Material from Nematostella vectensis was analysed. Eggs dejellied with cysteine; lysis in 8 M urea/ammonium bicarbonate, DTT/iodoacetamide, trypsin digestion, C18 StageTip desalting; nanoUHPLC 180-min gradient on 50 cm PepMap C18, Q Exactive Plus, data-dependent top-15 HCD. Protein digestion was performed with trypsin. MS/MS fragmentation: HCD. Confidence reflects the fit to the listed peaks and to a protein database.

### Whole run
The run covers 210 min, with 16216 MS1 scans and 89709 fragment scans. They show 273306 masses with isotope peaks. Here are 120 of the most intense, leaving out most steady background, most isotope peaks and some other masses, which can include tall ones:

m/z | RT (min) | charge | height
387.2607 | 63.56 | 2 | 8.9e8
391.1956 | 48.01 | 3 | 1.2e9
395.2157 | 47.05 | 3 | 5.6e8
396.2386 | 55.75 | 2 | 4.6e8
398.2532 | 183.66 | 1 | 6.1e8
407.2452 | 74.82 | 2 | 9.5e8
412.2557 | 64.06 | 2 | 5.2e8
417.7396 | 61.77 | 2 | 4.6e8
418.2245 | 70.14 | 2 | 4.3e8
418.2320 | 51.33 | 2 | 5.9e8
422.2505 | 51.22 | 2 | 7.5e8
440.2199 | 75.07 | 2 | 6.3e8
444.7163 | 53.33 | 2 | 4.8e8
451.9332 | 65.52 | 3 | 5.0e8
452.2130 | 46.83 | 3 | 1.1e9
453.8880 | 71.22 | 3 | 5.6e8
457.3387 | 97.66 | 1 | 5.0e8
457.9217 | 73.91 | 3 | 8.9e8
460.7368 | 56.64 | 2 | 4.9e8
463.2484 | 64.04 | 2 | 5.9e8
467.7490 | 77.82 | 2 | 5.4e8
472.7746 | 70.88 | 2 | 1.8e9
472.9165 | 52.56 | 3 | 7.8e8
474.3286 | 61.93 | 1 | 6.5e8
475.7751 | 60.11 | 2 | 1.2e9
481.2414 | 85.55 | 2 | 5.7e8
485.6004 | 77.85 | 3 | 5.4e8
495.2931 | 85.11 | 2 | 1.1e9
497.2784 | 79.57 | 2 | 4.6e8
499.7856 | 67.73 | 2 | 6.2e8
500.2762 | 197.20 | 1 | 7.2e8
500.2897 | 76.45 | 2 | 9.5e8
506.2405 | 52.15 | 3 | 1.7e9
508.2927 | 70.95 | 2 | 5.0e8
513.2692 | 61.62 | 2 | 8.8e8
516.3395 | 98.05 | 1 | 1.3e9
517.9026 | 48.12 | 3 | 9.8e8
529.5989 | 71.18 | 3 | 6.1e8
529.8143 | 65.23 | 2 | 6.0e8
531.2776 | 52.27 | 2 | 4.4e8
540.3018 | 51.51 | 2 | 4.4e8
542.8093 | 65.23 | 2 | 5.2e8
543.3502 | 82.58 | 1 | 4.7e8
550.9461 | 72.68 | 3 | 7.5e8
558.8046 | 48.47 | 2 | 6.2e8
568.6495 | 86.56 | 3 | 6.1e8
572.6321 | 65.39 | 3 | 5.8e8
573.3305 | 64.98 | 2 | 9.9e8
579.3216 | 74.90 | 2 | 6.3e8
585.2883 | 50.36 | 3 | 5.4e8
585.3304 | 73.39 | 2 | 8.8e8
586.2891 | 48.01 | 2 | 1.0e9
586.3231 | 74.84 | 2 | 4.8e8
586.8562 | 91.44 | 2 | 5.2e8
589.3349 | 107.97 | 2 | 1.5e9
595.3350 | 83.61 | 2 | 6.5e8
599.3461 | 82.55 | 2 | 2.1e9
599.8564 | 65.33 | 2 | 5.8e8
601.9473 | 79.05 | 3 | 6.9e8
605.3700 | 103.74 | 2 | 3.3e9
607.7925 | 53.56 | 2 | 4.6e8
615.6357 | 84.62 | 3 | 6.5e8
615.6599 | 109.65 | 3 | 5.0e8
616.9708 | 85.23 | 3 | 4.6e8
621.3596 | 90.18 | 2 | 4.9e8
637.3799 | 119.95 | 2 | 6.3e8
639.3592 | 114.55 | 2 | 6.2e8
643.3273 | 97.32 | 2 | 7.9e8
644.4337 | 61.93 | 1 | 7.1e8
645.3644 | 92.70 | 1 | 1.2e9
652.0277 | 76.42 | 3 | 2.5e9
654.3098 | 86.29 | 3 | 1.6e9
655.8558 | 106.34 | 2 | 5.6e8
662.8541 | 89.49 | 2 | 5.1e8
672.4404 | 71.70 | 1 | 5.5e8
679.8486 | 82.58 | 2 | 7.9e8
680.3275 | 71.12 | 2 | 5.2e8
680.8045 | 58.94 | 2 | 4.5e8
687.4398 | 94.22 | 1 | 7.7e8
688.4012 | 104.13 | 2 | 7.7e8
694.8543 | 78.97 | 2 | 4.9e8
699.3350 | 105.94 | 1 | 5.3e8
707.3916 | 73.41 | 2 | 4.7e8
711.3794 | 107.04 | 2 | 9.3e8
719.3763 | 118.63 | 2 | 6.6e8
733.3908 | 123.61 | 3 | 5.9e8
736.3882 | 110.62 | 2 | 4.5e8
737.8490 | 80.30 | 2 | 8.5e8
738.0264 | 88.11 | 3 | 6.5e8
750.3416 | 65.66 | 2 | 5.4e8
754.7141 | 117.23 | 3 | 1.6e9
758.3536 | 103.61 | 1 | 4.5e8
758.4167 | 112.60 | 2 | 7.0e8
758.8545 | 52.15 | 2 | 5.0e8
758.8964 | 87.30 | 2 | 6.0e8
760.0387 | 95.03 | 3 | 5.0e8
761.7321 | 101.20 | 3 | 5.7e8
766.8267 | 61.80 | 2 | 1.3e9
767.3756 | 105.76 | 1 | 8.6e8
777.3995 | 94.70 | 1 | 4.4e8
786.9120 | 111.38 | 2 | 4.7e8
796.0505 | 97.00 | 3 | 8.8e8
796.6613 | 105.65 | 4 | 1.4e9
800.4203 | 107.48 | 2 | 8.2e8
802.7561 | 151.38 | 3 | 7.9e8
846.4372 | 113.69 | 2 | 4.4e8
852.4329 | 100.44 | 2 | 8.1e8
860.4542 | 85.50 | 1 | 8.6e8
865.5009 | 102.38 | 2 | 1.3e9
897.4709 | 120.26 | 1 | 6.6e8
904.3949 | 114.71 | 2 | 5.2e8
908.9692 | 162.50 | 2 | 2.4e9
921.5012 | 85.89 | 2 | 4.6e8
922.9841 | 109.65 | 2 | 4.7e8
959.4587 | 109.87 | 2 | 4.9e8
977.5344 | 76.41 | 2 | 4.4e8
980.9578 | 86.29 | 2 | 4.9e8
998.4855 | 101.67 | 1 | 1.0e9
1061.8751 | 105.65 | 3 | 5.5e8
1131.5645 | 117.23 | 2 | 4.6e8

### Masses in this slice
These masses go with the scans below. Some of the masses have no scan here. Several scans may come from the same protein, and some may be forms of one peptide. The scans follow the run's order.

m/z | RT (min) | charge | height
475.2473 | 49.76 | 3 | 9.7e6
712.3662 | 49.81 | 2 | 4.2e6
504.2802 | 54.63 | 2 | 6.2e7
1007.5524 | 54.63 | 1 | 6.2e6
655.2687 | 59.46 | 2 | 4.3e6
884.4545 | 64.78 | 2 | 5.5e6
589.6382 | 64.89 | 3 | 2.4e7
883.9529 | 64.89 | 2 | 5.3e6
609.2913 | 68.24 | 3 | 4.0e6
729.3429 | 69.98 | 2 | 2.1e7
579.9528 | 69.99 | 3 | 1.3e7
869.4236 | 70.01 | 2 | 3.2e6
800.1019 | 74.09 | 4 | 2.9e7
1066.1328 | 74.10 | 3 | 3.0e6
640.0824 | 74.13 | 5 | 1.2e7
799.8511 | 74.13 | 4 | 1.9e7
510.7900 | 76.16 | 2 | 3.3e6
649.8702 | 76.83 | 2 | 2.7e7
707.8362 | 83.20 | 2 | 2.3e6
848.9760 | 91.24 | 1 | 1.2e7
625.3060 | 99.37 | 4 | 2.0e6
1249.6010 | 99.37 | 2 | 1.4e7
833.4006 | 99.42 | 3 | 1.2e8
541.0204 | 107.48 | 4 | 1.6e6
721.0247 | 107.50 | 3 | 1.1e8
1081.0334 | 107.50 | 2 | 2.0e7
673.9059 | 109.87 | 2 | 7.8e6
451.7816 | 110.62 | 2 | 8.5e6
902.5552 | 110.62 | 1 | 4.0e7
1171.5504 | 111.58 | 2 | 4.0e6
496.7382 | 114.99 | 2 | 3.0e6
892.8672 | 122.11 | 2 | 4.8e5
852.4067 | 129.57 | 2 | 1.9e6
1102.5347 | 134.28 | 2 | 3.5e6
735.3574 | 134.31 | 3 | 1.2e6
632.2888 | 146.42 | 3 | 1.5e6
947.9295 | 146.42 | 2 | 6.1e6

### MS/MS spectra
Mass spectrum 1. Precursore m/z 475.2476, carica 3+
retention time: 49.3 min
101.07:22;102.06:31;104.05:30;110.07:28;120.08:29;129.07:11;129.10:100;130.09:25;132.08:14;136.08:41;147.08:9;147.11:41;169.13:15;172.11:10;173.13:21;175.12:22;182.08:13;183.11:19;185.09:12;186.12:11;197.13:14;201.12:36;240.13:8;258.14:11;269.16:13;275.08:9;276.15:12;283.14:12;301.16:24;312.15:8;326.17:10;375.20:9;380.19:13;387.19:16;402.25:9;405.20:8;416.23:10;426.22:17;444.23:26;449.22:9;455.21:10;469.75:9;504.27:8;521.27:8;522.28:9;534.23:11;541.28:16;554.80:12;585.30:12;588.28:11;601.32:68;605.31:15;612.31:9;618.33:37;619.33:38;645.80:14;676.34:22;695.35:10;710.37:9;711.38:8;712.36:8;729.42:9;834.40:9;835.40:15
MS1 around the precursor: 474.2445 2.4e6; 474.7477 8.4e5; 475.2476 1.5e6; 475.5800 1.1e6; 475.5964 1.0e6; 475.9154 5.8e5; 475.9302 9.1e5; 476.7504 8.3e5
Peak assignments: 147.11: y1; 276.15: y2; 405.20: y3; 504.27: y4; 601.32: y5; 301.16: y5++; 444.23: b4; 541.28: b5; 695.35: b7; 129.10: y1-H2O; 130.09: y1-NH3; 258.14: y2-H2O; 387.19: y3-H2O; 712.36: y6-NH3; 426.22: b4-H2O; 283.14: int PGQ; 326.17: int PVE; 380.19: int PPGQ; 455.21: int PVEE; 101.07: immonium Q; 102.06: immonium E; 104.05: immonium M
Likeliest peptide: KMPSPPGQPVEEK (prob. 99%)

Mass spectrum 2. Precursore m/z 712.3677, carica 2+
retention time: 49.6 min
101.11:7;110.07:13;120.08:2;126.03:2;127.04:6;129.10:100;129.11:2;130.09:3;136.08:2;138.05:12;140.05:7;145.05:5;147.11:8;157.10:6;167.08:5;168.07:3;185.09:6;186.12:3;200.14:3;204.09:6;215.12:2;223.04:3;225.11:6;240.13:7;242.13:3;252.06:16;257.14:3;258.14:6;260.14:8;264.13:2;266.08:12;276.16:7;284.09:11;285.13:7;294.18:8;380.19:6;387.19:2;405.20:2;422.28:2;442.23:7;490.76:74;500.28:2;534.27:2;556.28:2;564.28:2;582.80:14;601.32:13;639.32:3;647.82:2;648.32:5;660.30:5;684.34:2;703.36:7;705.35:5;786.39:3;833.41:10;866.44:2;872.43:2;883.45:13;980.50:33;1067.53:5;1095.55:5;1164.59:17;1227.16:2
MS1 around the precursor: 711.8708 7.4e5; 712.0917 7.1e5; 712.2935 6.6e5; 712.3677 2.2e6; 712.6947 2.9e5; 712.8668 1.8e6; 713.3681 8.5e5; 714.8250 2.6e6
Same neutral mass as scan 1, at another charge and at about the same time. Recurring here: that scan's y1, y2, y3 and y5.
Peak assignments: 147.11: y1; 276.16: y2; 405.20: y3; 601.32: y5; 786.39: y7; 883.45: y8; 442.23: y8++; 980.50: y9; 490.76: y9++; 1067.53: y10; 534.27: y10++; 1164.59: y11; 582.80: y11++; 648.32: y12++; 260.14: b2; 639.32: b12++; 129.10: y1-H2O; 130.09: y1-NH3; 258.14: y2-H2O; 387.19: y3-H2O; 866.44: y8-NH3; 242.13: b2-H2O; 101.11: a1; 703.36: precursor-H2O++; 157.10: int PS-CO; 167.08: int PS-H2O; 185.09: int PS; 380.19: int PPGQ; 564.28: int PSPPGQ
Likeliest peptide: KMPSPPGQPVEEK (prob. 99%)

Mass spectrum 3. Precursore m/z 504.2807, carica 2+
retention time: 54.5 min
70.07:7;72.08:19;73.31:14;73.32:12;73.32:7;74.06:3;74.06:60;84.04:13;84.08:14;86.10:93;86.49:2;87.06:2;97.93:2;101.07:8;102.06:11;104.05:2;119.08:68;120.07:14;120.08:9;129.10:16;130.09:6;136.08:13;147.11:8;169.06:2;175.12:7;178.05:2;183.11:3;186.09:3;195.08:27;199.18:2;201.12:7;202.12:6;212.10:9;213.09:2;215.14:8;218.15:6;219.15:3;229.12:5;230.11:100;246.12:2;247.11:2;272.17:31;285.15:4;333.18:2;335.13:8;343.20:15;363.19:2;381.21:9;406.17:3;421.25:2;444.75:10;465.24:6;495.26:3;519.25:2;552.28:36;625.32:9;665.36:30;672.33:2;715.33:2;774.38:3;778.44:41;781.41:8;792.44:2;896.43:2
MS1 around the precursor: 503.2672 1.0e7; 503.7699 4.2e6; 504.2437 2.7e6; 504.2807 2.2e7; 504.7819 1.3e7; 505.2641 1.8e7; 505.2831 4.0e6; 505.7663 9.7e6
Peak assignments: 147.11: y1; 218.15: y2; 381.21: y3; 495.26: y4; 552.28: y5; 665.36: y6; 333.18: y6++; 778.44: y7; 230.11: b2; 343.20: b3; 129.10: y1-H2O; 130.09: y1-NH3; 201.12: y2-NH3; 212.10: b2-H2O; 213.09: b2-NH3; 74.06: a1; 202.12: a2; 285.15: int IGN; 335.13: int GNY; 406.17: int GNYA; 84.04: immonium Q-NH3; 84.08: immonium K-NH3; 86.10: immonium L/I; 87.06: immonium N; 101.07: immonium Q; 136.08: immonium Y
Likeliest peptide: TQLIGNYAK (prob. 99%)

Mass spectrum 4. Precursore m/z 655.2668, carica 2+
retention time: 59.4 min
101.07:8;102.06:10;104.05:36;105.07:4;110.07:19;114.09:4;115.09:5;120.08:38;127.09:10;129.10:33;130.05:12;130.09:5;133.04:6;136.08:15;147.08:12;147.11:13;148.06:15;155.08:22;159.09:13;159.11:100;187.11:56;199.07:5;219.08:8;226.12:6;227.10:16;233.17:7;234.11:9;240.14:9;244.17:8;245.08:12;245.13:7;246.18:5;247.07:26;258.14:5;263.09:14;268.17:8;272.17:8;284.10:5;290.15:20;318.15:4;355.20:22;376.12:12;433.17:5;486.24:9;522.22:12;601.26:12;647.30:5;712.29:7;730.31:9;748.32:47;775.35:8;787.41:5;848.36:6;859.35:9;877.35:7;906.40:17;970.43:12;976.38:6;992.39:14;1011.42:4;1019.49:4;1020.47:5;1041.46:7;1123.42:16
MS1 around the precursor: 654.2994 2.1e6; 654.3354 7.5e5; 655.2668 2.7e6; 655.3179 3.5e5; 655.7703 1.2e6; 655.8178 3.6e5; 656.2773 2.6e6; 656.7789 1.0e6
Peak assignments: 148.06: y1; 263.09: y2; 522.22: y4; 748.32: y6; 877.35: y7; 992.39: y8; 1123.42: y9; 187.11: b2; 318.15: b3; 433.17: b4; 130.05: y1-H2O; 245.08: y2-H2O; 376.12: y3-H2O; 730.31: y6-H2O; 859.35: y7-H2O; 159.11: a2; 290.15: a3; 219.08: int MD-CO; 227.10: int EP; 240.14: int EK-H2O; 247.07: int MD; 258.14: int EK; 355.20: int PEK; 486.24: int PEKM; 601.26: int PEKMD; 102.06: immonium E; 104.05: immonium M
Likeliest peptide: SVMDEPEKMDE (prob. 99%)

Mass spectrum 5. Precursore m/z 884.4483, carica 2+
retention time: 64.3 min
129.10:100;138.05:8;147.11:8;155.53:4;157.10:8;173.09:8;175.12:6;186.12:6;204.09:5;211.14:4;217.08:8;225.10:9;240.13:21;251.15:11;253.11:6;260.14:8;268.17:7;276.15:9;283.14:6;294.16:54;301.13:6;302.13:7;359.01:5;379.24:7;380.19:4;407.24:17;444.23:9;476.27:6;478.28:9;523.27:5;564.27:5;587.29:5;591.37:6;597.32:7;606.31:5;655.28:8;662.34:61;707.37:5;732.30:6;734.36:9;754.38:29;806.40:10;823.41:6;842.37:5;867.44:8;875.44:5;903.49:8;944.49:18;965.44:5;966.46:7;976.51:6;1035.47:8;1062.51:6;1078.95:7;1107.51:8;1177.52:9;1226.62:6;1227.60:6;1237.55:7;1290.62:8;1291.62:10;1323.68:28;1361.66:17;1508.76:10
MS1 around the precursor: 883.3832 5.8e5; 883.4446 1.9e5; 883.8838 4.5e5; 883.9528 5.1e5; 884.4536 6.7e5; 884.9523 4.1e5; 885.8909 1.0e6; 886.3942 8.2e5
Peak assignments: 476.27: y4; 734.36: y6; 944.49: y8; 1226.62: y11; 1323.68: y12; 662.34: y12++; 754.38: y14++; 260.14: b2; 444.23: b4; 823.41: b8; 1291.62: b12; 587.29: y5-H2O; 523.27: b5-H2O; 806.40: b8-NH3; 875.44: precursor-NH3++; 283.14: int PGQ; 380.19: int PPGQ
Likeliest peptide: KMPSPPGQPLEEKSEL with an M+1 precursor (prob. 85%); or something unlisted (prob. 15%)

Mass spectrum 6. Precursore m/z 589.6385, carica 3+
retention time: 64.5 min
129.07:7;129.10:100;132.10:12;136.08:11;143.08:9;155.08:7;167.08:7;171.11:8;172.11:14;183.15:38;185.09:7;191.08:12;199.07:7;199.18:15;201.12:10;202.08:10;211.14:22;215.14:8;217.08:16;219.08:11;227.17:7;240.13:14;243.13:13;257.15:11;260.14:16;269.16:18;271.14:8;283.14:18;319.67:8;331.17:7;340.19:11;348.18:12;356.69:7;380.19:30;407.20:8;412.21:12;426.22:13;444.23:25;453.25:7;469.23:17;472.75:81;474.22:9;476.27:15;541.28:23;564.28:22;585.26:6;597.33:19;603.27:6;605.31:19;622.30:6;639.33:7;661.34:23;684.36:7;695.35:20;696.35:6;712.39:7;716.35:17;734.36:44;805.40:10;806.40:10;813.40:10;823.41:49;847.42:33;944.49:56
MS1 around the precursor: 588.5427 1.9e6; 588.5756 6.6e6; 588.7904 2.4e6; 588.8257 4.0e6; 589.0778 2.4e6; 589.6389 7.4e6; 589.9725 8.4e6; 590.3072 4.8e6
Peak assignments: 132.10: y1; 348.18: y3; 476.27: y4; 605.31: y5; 734.36: y6; 944.49: y8; 472.75: y8++; 260.14: b2; 444.23: b4; 541.28: b5; 271.14: b5++; 319.67: b6++; 695.35: b7; 823.41: b8; 412.21: b8++; 243.13: y2-H2O; 716.35: y6-H2O; 426.22: b4-H2O; 805.40: b8-H2O; 155.08: int PG; 167.08: int PS-H2O; 183.15: int PL-CO; 185.09: int PS; 199.07: int SE-H2O; 211.14: int PL; 217.08: int SE; 283.14: int PGQ; 380.19: int PPGQ; 469.23: int PLEE; 474.22: int EEKS; 564.28: int PSPPGQ; 597.33: int PLEEK; 684.36: int PLEEKS; 806.40: b8-H2O 13C
Likeliest peptide: KMPSPPGQPLEEKSEL (prob. 99%)

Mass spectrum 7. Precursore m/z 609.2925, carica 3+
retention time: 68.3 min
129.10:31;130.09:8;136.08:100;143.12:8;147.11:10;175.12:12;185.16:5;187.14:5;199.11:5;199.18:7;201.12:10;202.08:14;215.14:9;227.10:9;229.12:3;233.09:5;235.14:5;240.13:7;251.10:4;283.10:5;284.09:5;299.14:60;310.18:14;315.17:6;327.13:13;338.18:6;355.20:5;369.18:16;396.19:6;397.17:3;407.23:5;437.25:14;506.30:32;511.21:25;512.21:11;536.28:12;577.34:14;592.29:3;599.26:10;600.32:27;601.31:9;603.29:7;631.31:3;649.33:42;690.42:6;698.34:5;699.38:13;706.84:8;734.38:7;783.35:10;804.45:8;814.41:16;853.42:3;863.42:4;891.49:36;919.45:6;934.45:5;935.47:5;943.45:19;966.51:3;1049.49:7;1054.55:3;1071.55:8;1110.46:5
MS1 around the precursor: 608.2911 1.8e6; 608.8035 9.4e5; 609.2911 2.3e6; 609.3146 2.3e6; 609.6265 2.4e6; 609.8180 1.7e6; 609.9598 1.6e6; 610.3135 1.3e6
Peak assignments: 175.12: y1; 338.18: y2; 437.25: y3; 600.32: y4; 699.38: y5; 814.41: y6; 943.45: y7; 1071.55: y8; 536.28: y8++; 649.33: y10++; 706.84: y11++; 592.29: y9-NH3++; 283.10: b3-H2O; 284.09: b3-NH3; 396.19: b4-H2O; 397.17: b4-NH3; 511.21: b5-H2O; 1110.46: b10-NH3; 603.29: precursor-H2O+++; 199.11: int PE-CO; 201.12: int DI-CO; 227.10: int PE; 229.12: int DI; 355.20: int PEK; 599.26: int PEKED; 698.34: int PEKEDV; 136.08: immonium Y
Likeliest peptide: QGDIDPEKEDVYVYR (prob. 99%)

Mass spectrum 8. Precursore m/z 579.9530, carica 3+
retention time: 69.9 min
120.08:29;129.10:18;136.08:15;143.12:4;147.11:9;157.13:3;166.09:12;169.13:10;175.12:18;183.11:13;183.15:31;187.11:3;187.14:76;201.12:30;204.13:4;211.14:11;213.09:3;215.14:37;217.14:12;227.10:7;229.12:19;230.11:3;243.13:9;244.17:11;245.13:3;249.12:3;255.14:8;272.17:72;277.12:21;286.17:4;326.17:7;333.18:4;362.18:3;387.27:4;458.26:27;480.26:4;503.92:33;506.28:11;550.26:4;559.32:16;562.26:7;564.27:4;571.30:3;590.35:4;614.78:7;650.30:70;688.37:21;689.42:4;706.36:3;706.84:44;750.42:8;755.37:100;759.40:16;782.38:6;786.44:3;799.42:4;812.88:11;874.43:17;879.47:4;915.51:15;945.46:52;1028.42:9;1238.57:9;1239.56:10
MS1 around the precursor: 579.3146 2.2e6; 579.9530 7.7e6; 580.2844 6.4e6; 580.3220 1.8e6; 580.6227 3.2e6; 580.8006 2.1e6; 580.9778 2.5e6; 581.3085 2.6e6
Peak assignments: 175.12: y1; 272.17: y2; 564.27: y4; 550.26: y8++; 614.78: y9++; 650.30: y10++; 706.84: y11++; 755.37: y12++; 503.92: y12+++; 812.88: y13++; 229.12: b2; 326.17: b3; 255.14: y2-NH3; 201.12: a2; 136.08: immonium Y
Likeliest peptide: IDPLAERDTYYEPR (prob. 99%)

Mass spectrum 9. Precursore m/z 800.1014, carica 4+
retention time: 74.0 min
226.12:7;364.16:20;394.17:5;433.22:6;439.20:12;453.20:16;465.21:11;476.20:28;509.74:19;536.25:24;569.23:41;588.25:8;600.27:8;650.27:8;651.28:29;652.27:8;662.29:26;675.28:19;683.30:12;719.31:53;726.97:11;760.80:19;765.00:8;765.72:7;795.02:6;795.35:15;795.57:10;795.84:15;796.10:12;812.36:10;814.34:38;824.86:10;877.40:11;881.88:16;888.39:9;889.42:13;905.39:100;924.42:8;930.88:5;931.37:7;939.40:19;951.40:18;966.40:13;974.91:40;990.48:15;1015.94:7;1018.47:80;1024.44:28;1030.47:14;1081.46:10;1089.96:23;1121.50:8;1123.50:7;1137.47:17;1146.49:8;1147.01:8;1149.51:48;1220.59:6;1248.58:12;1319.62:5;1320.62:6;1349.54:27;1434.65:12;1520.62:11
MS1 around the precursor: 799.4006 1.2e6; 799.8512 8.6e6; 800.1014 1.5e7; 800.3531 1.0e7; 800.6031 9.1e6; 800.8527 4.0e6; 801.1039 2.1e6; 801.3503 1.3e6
Peak assignments: 364.16: y3; 465.21: y4; 536.25: y5; 651.28: y6; 814.34: y7; 951.40: y8; 476.20: y8++; 1137.47: y10; 569.23: y10++; 1349.54: y12; 675.28: y12++; 1520.62: y14; 760.80: y14++; 824.86: y15++; 881.88: y16++; 588.25: y16+++; 939.40: y17++; 974.91: y18++; 650.27: y18+++; 1024.44: y19++; 683.30: y19+++; 1089.96: y20++; 726.97: y20+++; 1146.49: y21++; 433.22: b3; 662.29: b5; 719.31: b6; 905.39: b7; 453.20: b7++; 1018.47: b8; 509.74: b8++; 1149.51: b9; 1248.58: b10; 1319.62: b11; 1434.65: b12; 924.42: b16++; 1030.47: b18++; 1123.50: b20++; 795.02: b21+++; 930.88: y17-NH3++; 966.40: y18-NH3++; 1015.94: y19-NH3++; 1081.46: y20-NH3++; 877.40: a7; 990.48: a8; 1220.59: a10; 795.35: precursor-H2O++++; 1320.62: b11 13C
Likeliest peptide: RFENDGWLMVADNKGNPDGEHYDATC(+57.02)GK with an M+1 precursor (prob. 99%)

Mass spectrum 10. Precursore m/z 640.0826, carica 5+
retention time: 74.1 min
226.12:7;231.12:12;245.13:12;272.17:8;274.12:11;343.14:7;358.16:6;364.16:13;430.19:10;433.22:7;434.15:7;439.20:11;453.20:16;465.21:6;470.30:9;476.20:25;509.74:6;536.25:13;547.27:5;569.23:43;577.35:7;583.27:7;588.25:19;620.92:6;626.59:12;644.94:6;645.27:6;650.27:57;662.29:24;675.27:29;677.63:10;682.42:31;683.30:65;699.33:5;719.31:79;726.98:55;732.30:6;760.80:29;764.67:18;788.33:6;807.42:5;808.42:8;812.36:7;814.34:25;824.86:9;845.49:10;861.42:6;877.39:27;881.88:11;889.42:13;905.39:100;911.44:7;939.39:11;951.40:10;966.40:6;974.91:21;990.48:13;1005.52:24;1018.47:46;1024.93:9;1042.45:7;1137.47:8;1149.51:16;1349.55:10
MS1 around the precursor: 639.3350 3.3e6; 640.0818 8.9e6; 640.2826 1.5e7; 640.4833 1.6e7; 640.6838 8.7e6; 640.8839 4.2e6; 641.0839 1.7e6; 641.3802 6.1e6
Peak assignments: 364.16: y3; 465.21: y4; 536.25: y5; 814.34: y7; 951.40: y8; 476.20: y8++; 1137.47: y10; 569.23: y10++; 1349.55: y12; 675.27: y12++; 732.30: y13++; 760.80: y14++; 824.86: y15++; 881.88: y16++; 588.25: y16+++; 939.39: y17++; 626.59: y17+++; 974.91: y18++; 650.27: y18+++; 683.30: y19+++; 726.98: y20+++; 764.67: y21+++; 433.22: b3; 547.27: b4; 662.29: b5; 719.31: b6; 905.39: b7; 453.20: b7++; 1018.47: b8; 509.74: b8++; 1149.51: b9; 966.40: y18-NH3++; 645.27: b5-NH3; 877.39: a7; 990.48: a8; 231.12: int MV; 245.13: int LM
Likeliest peptide: RFENDGWLMVADNKGNPDGEHYDATC(+57.02)GK (prob. 99%)

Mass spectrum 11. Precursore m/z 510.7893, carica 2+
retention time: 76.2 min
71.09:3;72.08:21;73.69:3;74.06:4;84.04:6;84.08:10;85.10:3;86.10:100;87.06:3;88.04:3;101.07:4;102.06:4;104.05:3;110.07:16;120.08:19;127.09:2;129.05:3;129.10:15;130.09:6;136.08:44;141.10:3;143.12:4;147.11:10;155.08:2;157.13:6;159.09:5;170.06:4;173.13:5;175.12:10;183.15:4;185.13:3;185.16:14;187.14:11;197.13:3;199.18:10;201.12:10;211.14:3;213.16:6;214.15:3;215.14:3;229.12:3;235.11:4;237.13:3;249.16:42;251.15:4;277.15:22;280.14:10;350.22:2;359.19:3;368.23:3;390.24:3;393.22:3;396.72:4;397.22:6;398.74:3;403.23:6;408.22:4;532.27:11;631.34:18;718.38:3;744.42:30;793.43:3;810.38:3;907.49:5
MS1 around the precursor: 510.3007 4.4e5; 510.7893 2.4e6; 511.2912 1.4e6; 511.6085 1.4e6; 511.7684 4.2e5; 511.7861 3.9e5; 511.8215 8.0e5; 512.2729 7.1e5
Peak assignments: 175.12: y1; 403.23: y3; 532.27: y4; 631.34: y5; 744.42: y6; 907.49: y7; 277.15: b2; 390.24: b3; 249.16: a2; 185.16: int LV-CO; 201.12: int VE-CO; 213.16: int LV; 229.12: int VE; 72.08: immonium V; 84.04: immonium E-H2O; 86.10: immonium L/I; 102.06: immonium E; 136.08: immonium Y
Likeliest peptide: LYLVEVER (prob. 99%)

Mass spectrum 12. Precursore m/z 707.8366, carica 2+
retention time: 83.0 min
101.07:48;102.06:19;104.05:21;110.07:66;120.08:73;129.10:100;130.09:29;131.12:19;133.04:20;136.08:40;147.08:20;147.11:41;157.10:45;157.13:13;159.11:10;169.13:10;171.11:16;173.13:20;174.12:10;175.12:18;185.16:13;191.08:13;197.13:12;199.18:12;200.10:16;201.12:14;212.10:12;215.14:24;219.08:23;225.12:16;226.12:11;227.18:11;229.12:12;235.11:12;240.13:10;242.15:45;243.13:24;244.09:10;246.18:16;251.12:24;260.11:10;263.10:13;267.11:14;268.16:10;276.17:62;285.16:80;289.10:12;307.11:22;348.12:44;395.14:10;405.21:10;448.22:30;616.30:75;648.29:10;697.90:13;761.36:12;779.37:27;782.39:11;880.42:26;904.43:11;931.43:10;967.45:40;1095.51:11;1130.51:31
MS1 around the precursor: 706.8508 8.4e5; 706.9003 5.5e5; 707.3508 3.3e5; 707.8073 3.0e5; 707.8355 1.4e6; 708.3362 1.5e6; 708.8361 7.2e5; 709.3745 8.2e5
Peak assignments: 175.12: y1; 276.17: y2; 616.30: y6; 779.37: y7; 880.42: y8; 1130.51: y10; 157.10: b1; 285.16: b2; 448.22: b3; 967.45: b8; 761.36: y7-H2O; 129.10: a1; 226.12: int PAG; 244.09: int AGD; 101.07: immonium Q; 136.08: immonium Y
Likeliest peptide: (+43.01)-LQYSTYPAGDTR (prob. 90%)

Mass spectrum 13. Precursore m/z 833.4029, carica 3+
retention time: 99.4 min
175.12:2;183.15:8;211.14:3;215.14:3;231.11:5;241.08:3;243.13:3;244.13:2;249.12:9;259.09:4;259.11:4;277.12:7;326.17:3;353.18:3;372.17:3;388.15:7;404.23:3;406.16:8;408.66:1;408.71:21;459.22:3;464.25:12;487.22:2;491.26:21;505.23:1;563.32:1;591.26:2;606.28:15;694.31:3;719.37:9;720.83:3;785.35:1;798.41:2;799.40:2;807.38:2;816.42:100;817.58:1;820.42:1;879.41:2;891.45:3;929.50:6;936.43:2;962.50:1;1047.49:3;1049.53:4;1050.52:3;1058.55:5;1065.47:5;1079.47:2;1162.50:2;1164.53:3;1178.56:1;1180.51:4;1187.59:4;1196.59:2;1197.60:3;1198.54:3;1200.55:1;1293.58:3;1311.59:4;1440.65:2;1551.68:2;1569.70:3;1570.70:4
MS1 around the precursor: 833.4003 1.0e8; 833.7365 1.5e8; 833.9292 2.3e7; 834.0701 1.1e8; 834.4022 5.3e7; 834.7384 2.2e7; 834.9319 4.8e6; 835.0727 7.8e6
Peak assignments: 175.12: y1; 404.23: y4; 491.26: y5; 606.28: y6; 719.37: y7; 816.42: y8; 408.71: y8++; 929.50: y9; 1058.55: y10; 1187.59: y11; 277.12: b2; 406.16: b3; 505.23: b4; 1198.54: b10; 1440.65: b12; 720.83: b12++; 1569.70: b13; 785.35: b13++; 798.41: y8-H2O; 799.40: y8-NH3; 259.11: b2-H2O; 388.15: b3-H2O; 487.22: b4-H2O; 1079.47: b9-H2O; 1180.51: b10-H2O; 1551.68: b13-H2O; 249.12: a2; 183.15: int IP-CO; 211.14: int IP; 215.14: int TI; 241.08: int EE-H2O; 243.13: int IE; 244.13: int DK; 259.09: int EE; 326.17: int PLD; 1570.70: b13 13C
Likeliest peptide: EFEVGEDKYTIEEIPLDSGATR (prob. 99%)

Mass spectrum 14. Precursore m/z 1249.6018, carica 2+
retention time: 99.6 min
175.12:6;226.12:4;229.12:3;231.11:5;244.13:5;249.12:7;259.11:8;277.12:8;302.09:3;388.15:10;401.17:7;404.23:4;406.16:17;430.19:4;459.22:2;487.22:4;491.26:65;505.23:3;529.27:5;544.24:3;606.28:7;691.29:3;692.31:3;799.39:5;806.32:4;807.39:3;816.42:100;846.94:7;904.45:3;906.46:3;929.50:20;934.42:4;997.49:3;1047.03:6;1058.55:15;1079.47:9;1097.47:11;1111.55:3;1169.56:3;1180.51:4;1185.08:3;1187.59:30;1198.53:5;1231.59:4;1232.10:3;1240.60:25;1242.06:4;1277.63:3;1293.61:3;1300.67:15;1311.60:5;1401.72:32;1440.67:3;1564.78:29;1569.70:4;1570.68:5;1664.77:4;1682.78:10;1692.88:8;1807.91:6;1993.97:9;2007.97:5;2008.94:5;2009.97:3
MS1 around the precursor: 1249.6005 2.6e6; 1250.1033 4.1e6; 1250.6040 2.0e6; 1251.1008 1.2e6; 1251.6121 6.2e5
Same neutral mass as scan 13, in a different charge state and at about the same time. Shared peaks include scan 13's y1, y4, y5, y6, y8, y9, y10 and y11.
Peak assignments: 175.12: y1; 404.23: y4; 491.26: y5; 606.28: y6; 816.42: y8; 929.50: y9; 1058.55: y10; 1187.59: y11; 1300.67: y12; 1401.72: y13; 1564.78: y14; 1692.88: y15; 846.94: y15++; 1807.91: y16; 904.45: y16++; 1993.97: y18; 997.49: y18++; 1047.03: y19++; 1111.55: y20++; 1185.08: y21++; 277.12: b2; 406.16: b3; 505.23: b4; 691.29: b6; 806.32: b7; 934.42: b8; 1097.47: b9; 1198.53: b10; 1311.60: b11; 1569.70: b13; 1682.78: b14; 799.39: y8-NH3; 259.11: b2-H2O; 388.15: b3-H2O; 487.22: b4-H2O; 544.24: b5-H2O; 1079.47: b9-H2O; 1180.51: b10-H2O; 1664.77: b14-H2O; 249.12: a2; 1240.60: precursor-H2O++; 229.12: int EV; 244.13: int DK; 401.17: int VGED; 430.19: int GEDK
Likeliest peptide: EFEVGEDKYTIEEIPLDSGATR (prob. 99%)

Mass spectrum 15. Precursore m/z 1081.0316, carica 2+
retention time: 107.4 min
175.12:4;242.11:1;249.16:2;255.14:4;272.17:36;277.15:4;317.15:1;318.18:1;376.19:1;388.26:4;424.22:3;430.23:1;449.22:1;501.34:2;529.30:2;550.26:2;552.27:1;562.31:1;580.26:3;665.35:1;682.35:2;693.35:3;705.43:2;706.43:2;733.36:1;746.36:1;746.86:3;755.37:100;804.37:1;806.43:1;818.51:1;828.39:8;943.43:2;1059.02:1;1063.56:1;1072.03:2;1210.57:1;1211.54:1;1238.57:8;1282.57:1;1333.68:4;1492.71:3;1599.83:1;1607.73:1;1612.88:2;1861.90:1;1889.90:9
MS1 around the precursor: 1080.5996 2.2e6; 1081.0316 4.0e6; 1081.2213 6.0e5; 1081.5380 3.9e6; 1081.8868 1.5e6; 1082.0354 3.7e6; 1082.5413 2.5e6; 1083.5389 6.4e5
Compared with scan 8, the neutral mass is about 423.21 Da heavier. Shared peaks include that scan's y1, y2, y8++ and y12++.
Peak assignments: 175.12: y1; 272.17: y2; 828.39: y6; 550.26: y8++; 755.37: y12++; 277.15: b2; 424.22: b3; 1333.68: b11; 1889.90: b15; 255.14: y2-NH3; 1211.54: y9-NH3; 1282.57: y10-NH3; 1492.71: y12-NH3; 746.36: y12-H2O++; 746.86: y12-NH3++; 1607.73: y13-NH3; 804.37: y13-NH3++; 249.16: a2; 1861.90: a15; 1072.03: precursor-H2O++; 376.19: int FID; 682.35: int PLAERD
Likeliest peptide: YLFIDPLAERDTYYEPR (prob. 99%)

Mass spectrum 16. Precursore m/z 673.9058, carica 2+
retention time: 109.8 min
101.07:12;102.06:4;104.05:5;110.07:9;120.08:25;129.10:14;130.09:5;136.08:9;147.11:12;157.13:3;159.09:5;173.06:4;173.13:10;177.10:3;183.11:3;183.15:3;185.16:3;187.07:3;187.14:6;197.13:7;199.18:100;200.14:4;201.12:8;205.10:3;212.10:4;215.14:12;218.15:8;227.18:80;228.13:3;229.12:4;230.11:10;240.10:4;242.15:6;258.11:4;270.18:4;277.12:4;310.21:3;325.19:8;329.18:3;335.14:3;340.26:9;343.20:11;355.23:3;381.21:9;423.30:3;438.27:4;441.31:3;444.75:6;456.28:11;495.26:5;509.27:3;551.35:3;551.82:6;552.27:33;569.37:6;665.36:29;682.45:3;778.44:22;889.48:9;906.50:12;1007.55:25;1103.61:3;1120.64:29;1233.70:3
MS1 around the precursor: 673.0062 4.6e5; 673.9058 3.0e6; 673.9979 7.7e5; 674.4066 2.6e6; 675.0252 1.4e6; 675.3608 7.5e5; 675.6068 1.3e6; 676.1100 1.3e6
Relative to scan 3, this peptide measures about 339.25 Da heavier. Recurring here: that scan's y1, y2, y3, y4, y5, y6 and y7. Shifted by that mass: scan 3's b2 to 569.37 (b5 here), b3 to 682.45 (b6 here).
Peak assignments: 147.11: y1; 218.15: y2; 381.21: y3; 495.26: y4; 552.27: y5; 665.36: y6; 778.44: y7; 906.50: y8; 1007.55: y9; 1120.64: y10; 227.18: b2; 340.26: b3; 441.31: b4; 569.37: b5; 682.45: b6; 129.10: y1-H2O; 130.09: y1-NH3; 200.14: y2-H2O; 201.12: y2-NH3; 889.48: y8-NH3; 1103.61: y10-NH3; 551.82: y10-H2O++; 423.30: b4-H2O; 551.35: b5-H2O; 199.18: a2; 187.14: int LT-CO; 197.13: int LT-H2O; 212.10: int TQ-H2O; 215.14: int LT; 230.11: int TQ; 242.15: int QL; 325.19: int LTQ-H2O; 335.14: int GNY; 343.20: int LTQ; 355.23: int QLI; 456.28: int ILTQ; 101.07: immonium Q; 136.08: immonium Y
Likeliest peptide: IILTQLIGNYAK (prob. 99%)

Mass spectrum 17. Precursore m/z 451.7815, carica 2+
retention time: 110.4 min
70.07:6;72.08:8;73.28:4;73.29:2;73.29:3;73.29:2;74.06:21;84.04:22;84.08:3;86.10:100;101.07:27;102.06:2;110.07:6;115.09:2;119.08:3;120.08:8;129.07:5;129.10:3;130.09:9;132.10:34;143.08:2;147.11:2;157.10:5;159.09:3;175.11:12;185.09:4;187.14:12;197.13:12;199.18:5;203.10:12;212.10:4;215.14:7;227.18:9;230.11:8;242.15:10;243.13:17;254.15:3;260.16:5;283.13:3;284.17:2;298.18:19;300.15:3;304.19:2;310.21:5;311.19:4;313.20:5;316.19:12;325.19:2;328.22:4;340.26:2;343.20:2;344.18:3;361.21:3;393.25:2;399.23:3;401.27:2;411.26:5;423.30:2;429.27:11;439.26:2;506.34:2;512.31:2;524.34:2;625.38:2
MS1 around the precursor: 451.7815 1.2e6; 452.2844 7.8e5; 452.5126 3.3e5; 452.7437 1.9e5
Peak assignments: 132.10: y1; 260.16: y2; 361.21: y3; 203.10: b2; 316.19: b3; 429.27: b4; 242.15: y2-H2O; 243.13: y2-NH3; 343.20: y3-H2O; 344.18: y3-NH3; 185.09: b2-H2O; 298.18: b3-H2O; 411.26: b4-H2O; 524.34: b5-H2O; 74.06: a1; 175.11: a2; 401.27: a4; 187.14: int TI-CO; 197.13: int TI-H2O; 199.18: int II-CO; 212.10: int TQ-H2O; 215.14: int TI; 227.18: int II; 230.11: int TQ; 310.21: int TII-H2O; 328.22: int TII; 340.26: int IIL; 84.04: immonium Q-NH3; 86.10: immonium L/I; 101.07: immonium Q
Likeliest peptide: TTIILTQL (prob. 99%)

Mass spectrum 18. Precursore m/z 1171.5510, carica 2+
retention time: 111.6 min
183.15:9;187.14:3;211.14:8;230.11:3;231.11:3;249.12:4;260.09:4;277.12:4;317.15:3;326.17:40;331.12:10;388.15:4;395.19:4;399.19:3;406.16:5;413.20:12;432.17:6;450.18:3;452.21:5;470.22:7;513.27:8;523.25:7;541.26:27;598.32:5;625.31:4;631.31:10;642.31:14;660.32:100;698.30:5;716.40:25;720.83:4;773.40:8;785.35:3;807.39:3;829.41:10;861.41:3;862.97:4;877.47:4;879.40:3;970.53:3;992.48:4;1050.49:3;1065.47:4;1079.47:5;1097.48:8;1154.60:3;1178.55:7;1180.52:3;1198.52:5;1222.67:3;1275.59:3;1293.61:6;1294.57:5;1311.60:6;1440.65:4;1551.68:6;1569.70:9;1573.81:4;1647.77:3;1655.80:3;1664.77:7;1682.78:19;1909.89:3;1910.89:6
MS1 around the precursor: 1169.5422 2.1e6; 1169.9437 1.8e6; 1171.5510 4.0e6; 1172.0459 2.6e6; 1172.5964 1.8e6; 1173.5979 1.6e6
Against scan 13, the neutral mass is about 156.10 Da lighter. Shared peaks include that scan's b2, b3, b10, b12, b12++, b13 and b13++. Moved by the same mass: scan 13's y6 to 450.18 (y5 here), y8 to 660.32 (y7 here), y9 to 773.40 (y8 here).
Peak assignments: 450.18: y5; 660.32: y7; 773.40: y8; 277.12: b2; 406.16: b3; 1097.48: b9; 1198.52: b10; 1311.60: b11; 1440.65: b12; 720.83: b12++; 1569.70: b13; 785.35: b13++; 1682.78: b14; 230.11: y3-H2O; 317.15: y4-H2O; 432.17: y5-H2O; 642.31: y7-H2O; 388.15: b3-H2O; 1079.47: b9-H2O; 1180.52: b10-H2O; 1293.61: b11-H2O; 1294.57: b11-NH3; 1551.68: b13-H2O; 1664.77: b14-H2O; 249.12: a2; 183.15: int IP-CO; 211.14: int IP; 260.09: int DSG; 326.17: int PLD; 331.12: int DSGA; 413.20: int PLDS; 470.22: int PLDSG; 541.26: int PLDSGA
Likeliest peptide: EFEVGEDKYTIEEIPLDSGAT (prob. 90%)

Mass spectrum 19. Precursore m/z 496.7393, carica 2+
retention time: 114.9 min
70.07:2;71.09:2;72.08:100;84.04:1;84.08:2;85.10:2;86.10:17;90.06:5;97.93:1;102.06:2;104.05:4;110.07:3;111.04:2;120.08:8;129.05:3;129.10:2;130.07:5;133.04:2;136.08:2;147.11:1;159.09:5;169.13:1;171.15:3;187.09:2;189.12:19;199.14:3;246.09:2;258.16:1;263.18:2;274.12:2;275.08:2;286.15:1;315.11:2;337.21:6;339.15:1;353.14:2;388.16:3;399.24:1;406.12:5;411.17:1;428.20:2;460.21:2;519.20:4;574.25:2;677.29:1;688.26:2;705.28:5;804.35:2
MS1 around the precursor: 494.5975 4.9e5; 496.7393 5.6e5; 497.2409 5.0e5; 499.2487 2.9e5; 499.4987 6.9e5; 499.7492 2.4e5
Peak assignments: 90.06: y1; 189.12: y2; 246.09: b2; 406.12: b3; 519.20: b4; 705.28: b5; 804.35: b6; 688.26: b5-NH3; 677.29: a5; 171.15: int VV-CO; 199.14: int VV; 258.16: int WV-CO; 274.12: int C(+57.02)L; 275.08: int NC(+57.02); 286.15: int WV; 388.16: int NC(+57.02)L; 399.24: int LWV; 574.25: int NC(+57.02)LW; 72.08: immonium V; 86.10: immonium L/I; 104.05: immonium M; 133.04: immonium C(cam); 159.09: immonium W
Likeliest peptide: MNC(+57.02)LWVVA (prob. 99%)

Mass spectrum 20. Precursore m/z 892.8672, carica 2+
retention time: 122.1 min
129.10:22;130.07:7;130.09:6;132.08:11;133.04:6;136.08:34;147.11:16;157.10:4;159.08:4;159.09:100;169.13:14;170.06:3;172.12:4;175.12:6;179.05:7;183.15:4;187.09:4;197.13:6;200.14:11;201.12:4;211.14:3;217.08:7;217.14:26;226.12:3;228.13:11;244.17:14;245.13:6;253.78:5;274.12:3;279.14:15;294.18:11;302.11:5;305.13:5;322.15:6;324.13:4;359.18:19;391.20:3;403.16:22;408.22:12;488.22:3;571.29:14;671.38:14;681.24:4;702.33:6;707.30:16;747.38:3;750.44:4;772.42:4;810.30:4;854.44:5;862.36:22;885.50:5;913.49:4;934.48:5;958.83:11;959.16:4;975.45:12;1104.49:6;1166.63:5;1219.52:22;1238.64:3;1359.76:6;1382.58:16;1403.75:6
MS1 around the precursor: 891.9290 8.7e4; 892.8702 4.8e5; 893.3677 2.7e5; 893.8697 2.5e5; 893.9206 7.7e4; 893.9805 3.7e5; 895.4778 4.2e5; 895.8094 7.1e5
Peak assignments: 147.11: y1; 294.18: y2; 408.22: y3; 571.29: y4; 702.33: y5; 862.36: y6; 975.45: y7; 488.22: y7++; 1104.49: y8; 1219.52: y9; 1382.58: y10; 217.08: b2; 403.16: b3; 681.24: b5; 810.30: b6; 129.10: y1-H2O; 130.09: y1-NH3; 391.20: y3-NH3; 274.12: int IC(+57.02); 302.11: int DW; 133.04: immonium C(cam); 136.08: immonium Y; 159.09: immonium W
Likeliest peptide: TDWYDEIC(+57.02)MYNFK (prob. 99%)

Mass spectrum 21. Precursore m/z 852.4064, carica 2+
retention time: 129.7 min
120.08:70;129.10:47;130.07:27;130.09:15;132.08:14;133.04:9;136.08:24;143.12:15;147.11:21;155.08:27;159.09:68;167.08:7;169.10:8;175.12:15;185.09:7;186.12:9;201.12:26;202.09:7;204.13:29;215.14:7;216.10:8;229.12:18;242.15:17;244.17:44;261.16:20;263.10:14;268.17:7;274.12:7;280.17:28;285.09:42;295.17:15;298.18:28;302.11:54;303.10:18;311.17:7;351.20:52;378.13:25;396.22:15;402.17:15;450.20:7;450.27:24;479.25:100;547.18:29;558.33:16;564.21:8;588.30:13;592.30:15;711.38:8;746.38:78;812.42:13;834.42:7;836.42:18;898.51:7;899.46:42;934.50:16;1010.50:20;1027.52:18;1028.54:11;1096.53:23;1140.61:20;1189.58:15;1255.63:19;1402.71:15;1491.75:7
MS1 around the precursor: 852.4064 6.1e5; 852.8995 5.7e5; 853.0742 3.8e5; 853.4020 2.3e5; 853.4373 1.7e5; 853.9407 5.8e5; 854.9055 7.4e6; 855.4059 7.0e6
Peak assignments: 147.11: y1; 204.13: y2; 351.20: y3; 450.27: y4; 711.38: y6; 812.42: y7; 899.46: y8; 1027.52: y9; 1140.61: y10; 1255.63: y11; 1402.71: y12; 302.11: b2; 564.21: b4; 129.10: y1-H2O; 130.09: y1-NH3; 186.12: y2-H2O; 1010.50: y9-NH3; 274.12: a2; 378.13: int DFD; 120.08: immonium F; 159.09: immonium W
Likeliest peptide: WDFDLQSTNFVFGK (prob. 99%)

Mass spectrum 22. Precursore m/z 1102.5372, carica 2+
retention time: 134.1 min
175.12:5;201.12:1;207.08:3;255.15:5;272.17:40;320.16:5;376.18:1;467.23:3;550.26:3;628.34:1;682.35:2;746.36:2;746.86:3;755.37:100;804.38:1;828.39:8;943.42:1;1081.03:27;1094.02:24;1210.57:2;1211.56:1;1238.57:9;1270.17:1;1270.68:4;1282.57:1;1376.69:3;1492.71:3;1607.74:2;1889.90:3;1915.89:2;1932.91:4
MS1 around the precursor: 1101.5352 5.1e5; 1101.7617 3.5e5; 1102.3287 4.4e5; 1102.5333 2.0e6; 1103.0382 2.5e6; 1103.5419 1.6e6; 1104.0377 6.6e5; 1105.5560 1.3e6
Against scan 15, this peptide measures about 43.01 Da heavier. The peaks in common include that scan's y1, y2, y6, y8++ and y12++. Shifted by that mass: that scan's b2 to 320.16, b3 to 467.23, b11 to 1376.69, b15 to 1932.91.
Peak assignments: 175.12: y1; 272.17: y2; 828.39: y6; 943.42: y7; 550.26: y8++; 755.37: y12++; 207.08: b1; 320.16: b2; 467.23: b3; 1376.69: b11; 1932.91: b15; 255.15: y2-NH3; 1282.57: y10-NH3; 1492.71: y12-NH3; 746.36: y12-H2O++; 746.86: y12-NH3++; 1607.74: y13-NH3; 804.38: y13-NH3++; 1094.02: precursor-NH3++; 376.18: int FID; 682.35: int PLAERD
Likeliest peptide: (+43.01)-YLFIDPLAERDTYYEPR (prob. 90%)

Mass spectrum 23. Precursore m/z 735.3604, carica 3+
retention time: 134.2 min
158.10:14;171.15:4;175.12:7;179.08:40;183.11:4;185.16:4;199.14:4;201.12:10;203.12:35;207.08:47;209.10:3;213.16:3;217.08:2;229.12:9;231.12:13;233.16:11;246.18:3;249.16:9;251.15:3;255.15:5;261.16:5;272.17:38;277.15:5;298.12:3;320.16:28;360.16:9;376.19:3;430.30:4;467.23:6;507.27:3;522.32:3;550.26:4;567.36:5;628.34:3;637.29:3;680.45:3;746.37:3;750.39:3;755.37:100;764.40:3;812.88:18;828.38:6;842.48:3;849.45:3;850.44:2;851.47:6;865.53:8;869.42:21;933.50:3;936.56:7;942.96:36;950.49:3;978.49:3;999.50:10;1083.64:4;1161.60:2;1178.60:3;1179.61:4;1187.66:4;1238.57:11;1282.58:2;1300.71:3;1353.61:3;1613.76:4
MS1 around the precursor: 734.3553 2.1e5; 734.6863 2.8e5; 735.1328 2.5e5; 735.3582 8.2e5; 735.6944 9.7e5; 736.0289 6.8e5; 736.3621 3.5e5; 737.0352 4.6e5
Same neutral mass as scan 22, in a different charge state and at about the same time. Shared peaks include scan 22's b1, b2, b3, y1, y2, y6, y8++ and y12++.
Peak assignments: 175.12: y1; 272.17: y2; 828.38: y6; 550.26: y8++; 755.37: y12++; 812.88: y13++; 869.42: y14++; 942.96: y15++; 999.50: y16++; 207.08: b1; 320.16: b2; 467.23: b3; 255.15: y2-NH3; 1282.58: y10-NH3; 746.37: y12-H2O++; 179.08: a1; 201.12: int ID-CO; 217.08: int DT; 229.12: int ID; 233.16: int LF-CO; 261.16: int LF; 376.19: int FID
Likeliest peptide: (+43.01)-YLFIDPLAERDTYYEPR (prob. 90%)

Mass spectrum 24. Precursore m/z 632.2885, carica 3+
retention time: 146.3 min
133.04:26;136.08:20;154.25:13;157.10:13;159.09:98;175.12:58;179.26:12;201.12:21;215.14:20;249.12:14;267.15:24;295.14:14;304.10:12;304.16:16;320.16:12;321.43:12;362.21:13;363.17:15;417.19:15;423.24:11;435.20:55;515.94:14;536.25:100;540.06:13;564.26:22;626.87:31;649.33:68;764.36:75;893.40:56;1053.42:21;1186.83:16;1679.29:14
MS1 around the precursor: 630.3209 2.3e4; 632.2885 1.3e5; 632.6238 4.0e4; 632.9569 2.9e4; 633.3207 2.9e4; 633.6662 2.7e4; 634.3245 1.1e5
Peak assignments: 175.12: y1; 304.16: y2; 435.20: y3; 536.25: y4; 649.33: y5; 764.36: y6; 893.40: y7; 1053.42: y8; 295.14: b2; 417.19: y3-H2O; 564.26: b4-H2O; 267.15: a2; 215.14: int LT; 249.12: int TF; 362.21: int TFL; 133.04: immonium C(cam); 159.09: immonium W
Likeliest peptide: FFWTFLC(+57.02)EDLTMER (prob. 99%)

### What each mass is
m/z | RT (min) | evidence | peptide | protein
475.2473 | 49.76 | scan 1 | KMPSPPGQPVEEK | a variant or close relative of Uncharacterized protein (A7S5T2)
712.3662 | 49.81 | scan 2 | KMPSPPGQPVEEK | a variant or close relative of Uncharacterized protein (A7S5T2)
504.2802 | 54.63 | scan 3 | TQLIGNYAK | Uncharacterized protein (A7S5T2)
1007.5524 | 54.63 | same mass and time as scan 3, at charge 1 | TQLIGNYAK | Uncharacterized protein (A7S5T2)
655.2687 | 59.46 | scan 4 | SVMDEPEKMDE | SCP domain-containing protein (A7SZU6)
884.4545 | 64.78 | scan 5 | KMPSPPGQPLEEKSEL with an M+1 precursor | Uncharacterized protein (A7S5T2)
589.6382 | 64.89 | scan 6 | KMPSPPGQPLEEKSEL | Uncharacterized protein (A7S5T2)
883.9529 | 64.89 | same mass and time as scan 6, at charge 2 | KMPSPPGQPLEEKSEL | Uncharacterized protein (A7S5T2)
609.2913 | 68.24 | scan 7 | QGDIDPEKEDVYVYR | Ig-like domain-containing protein (A7RTE3)
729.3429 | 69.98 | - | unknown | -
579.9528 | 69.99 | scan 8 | IDPLAERDTYYEPR | Uncharacterized protein (A7S5T2)
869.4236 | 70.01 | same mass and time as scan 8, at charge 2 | IDPLAERDTYYEPR | Uncharacterized protein (A7S5T2)
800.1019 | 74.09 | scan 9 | RFENDGWLMVADNKGNPDGEHYDATC(+57.02)GK with an M+1 precursor | Uncharacterized protein (A7S5T2)
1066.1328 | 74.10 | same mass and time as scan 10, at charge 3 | RFENDGWLMVADNKGNPDGEHYDATC(+57.02)GK | Uncharacterized protein (A7S5T2)
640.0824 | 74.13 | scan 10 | RFENDGWLMVADNKGNPDGEHYDATC(+57.02)GK | Uncharacterized protein (A7S5T2)
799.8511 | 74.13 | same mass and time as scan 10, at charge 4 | RFENDGWLMVADNKGNPDGEHYDATC(+57.02)GK | Uncharacterized protein (A7S5T2)
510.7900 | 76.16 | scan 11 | LYLVEVER | Ig-like domain-containing protein (A7RTE3)
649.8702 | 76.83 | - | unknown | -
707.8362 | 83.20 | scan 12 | (+43.01)-LQYSTYPAGDTR | Uncharacterized protein (A7S5T2)
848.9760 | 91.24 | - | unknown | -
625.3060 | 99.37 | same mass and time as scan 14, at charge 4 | EFEVGEDKYTIEEIPLDSGATR | Uncharacterized protein (A7S5T2)
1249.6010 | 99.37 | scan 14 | EFEVGEDKYTIEEIPLDSGATR | Uncharacterized protein (A7S5T2)
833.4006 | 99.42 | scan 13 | EFEVGEDKYTIEEIPLDSGATR | Uncharacterized protein (A7S5T2)
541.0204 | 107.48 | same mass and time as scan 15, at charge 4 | YLFIDPLAERDTYYEPR | Uncharacterized protein (A7S5T2)
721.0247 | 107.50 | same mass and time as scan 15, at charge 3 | YLFIDPLAERDTYYEPR | Uncharacterized protein (A7S5T2)
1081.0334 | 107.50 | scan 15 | YLFIDPLAERDTYYEPR | Uncharacterized protein (A7S5T2)
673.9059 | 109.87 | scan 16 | IILTQLIGNYAK | Uncharacterized protein (A7S5T2)
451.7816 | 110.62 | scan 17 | TTIILTQL | Uncharacterized protein (A7S5T2)
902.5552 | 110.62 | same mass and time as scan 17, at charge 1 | TTIILTQL | Uncharacterized protein (A7S5T2)
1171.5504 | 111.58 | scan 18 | EFEVGEDKYTIEEIPLDSGAT | Uncharacterized protein (A7S5T2)
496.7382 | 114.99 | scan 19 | MNC(+57.02)LWVVA | SCP domain-containing protein (A7SZU6)
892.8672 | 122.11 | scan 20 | TDWYDEIC(+57.02)MYNFK | SCP domain-containing protein (A7SZU6)
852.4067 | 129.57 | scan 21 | WDFDLQSTNFVFGK | Ig-like domain-containing protein (A7RTE3)
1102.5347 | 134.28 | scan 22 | (+43.01)-YLFIDPLAERDTYYEPR | Uncharacterized protein (A7S5T2)
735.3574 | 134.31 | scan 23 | (+43.01)-YLFIDPLAERDTYYEPR | Uncharacterized protein (A7S5T2)
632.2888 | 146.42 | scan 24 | FFWTFLC(+57.02)EDLTMER | Uncharacterized protein (A7S5T2)
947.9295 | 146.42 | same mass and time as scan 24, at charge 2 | FFWTFLC(+57.02)EDLTMER | Uncharacterized protein (A7S5T2)

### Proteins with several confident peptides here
- Scans 1, 2, 3, 5, 6, 8, 9, 10, 12, 13, 14, 15, 16, 17, 18, 22, 23 and 24: 12 peptides of Uncharacterized protein (NEMVEDRAFT_v1g243058, A7S5T2) or of its close relatives.
- Scans 4, 19 and 20: 3 peptides of SCP domain-containing protein (NEMVEDRAFT_v1g220123, A7SZU6). These scans cover residues 96-108, 142-149 and 181-191 of its 191 residues.
- Scans 7, 11 and 21: 3 peptides of Ig-like domain-containing protein (NEMVEDRAFT_v1g240549, A7RTE3). These scans cover residues 335-348, 409-423 and 584-591 of its 957 residues.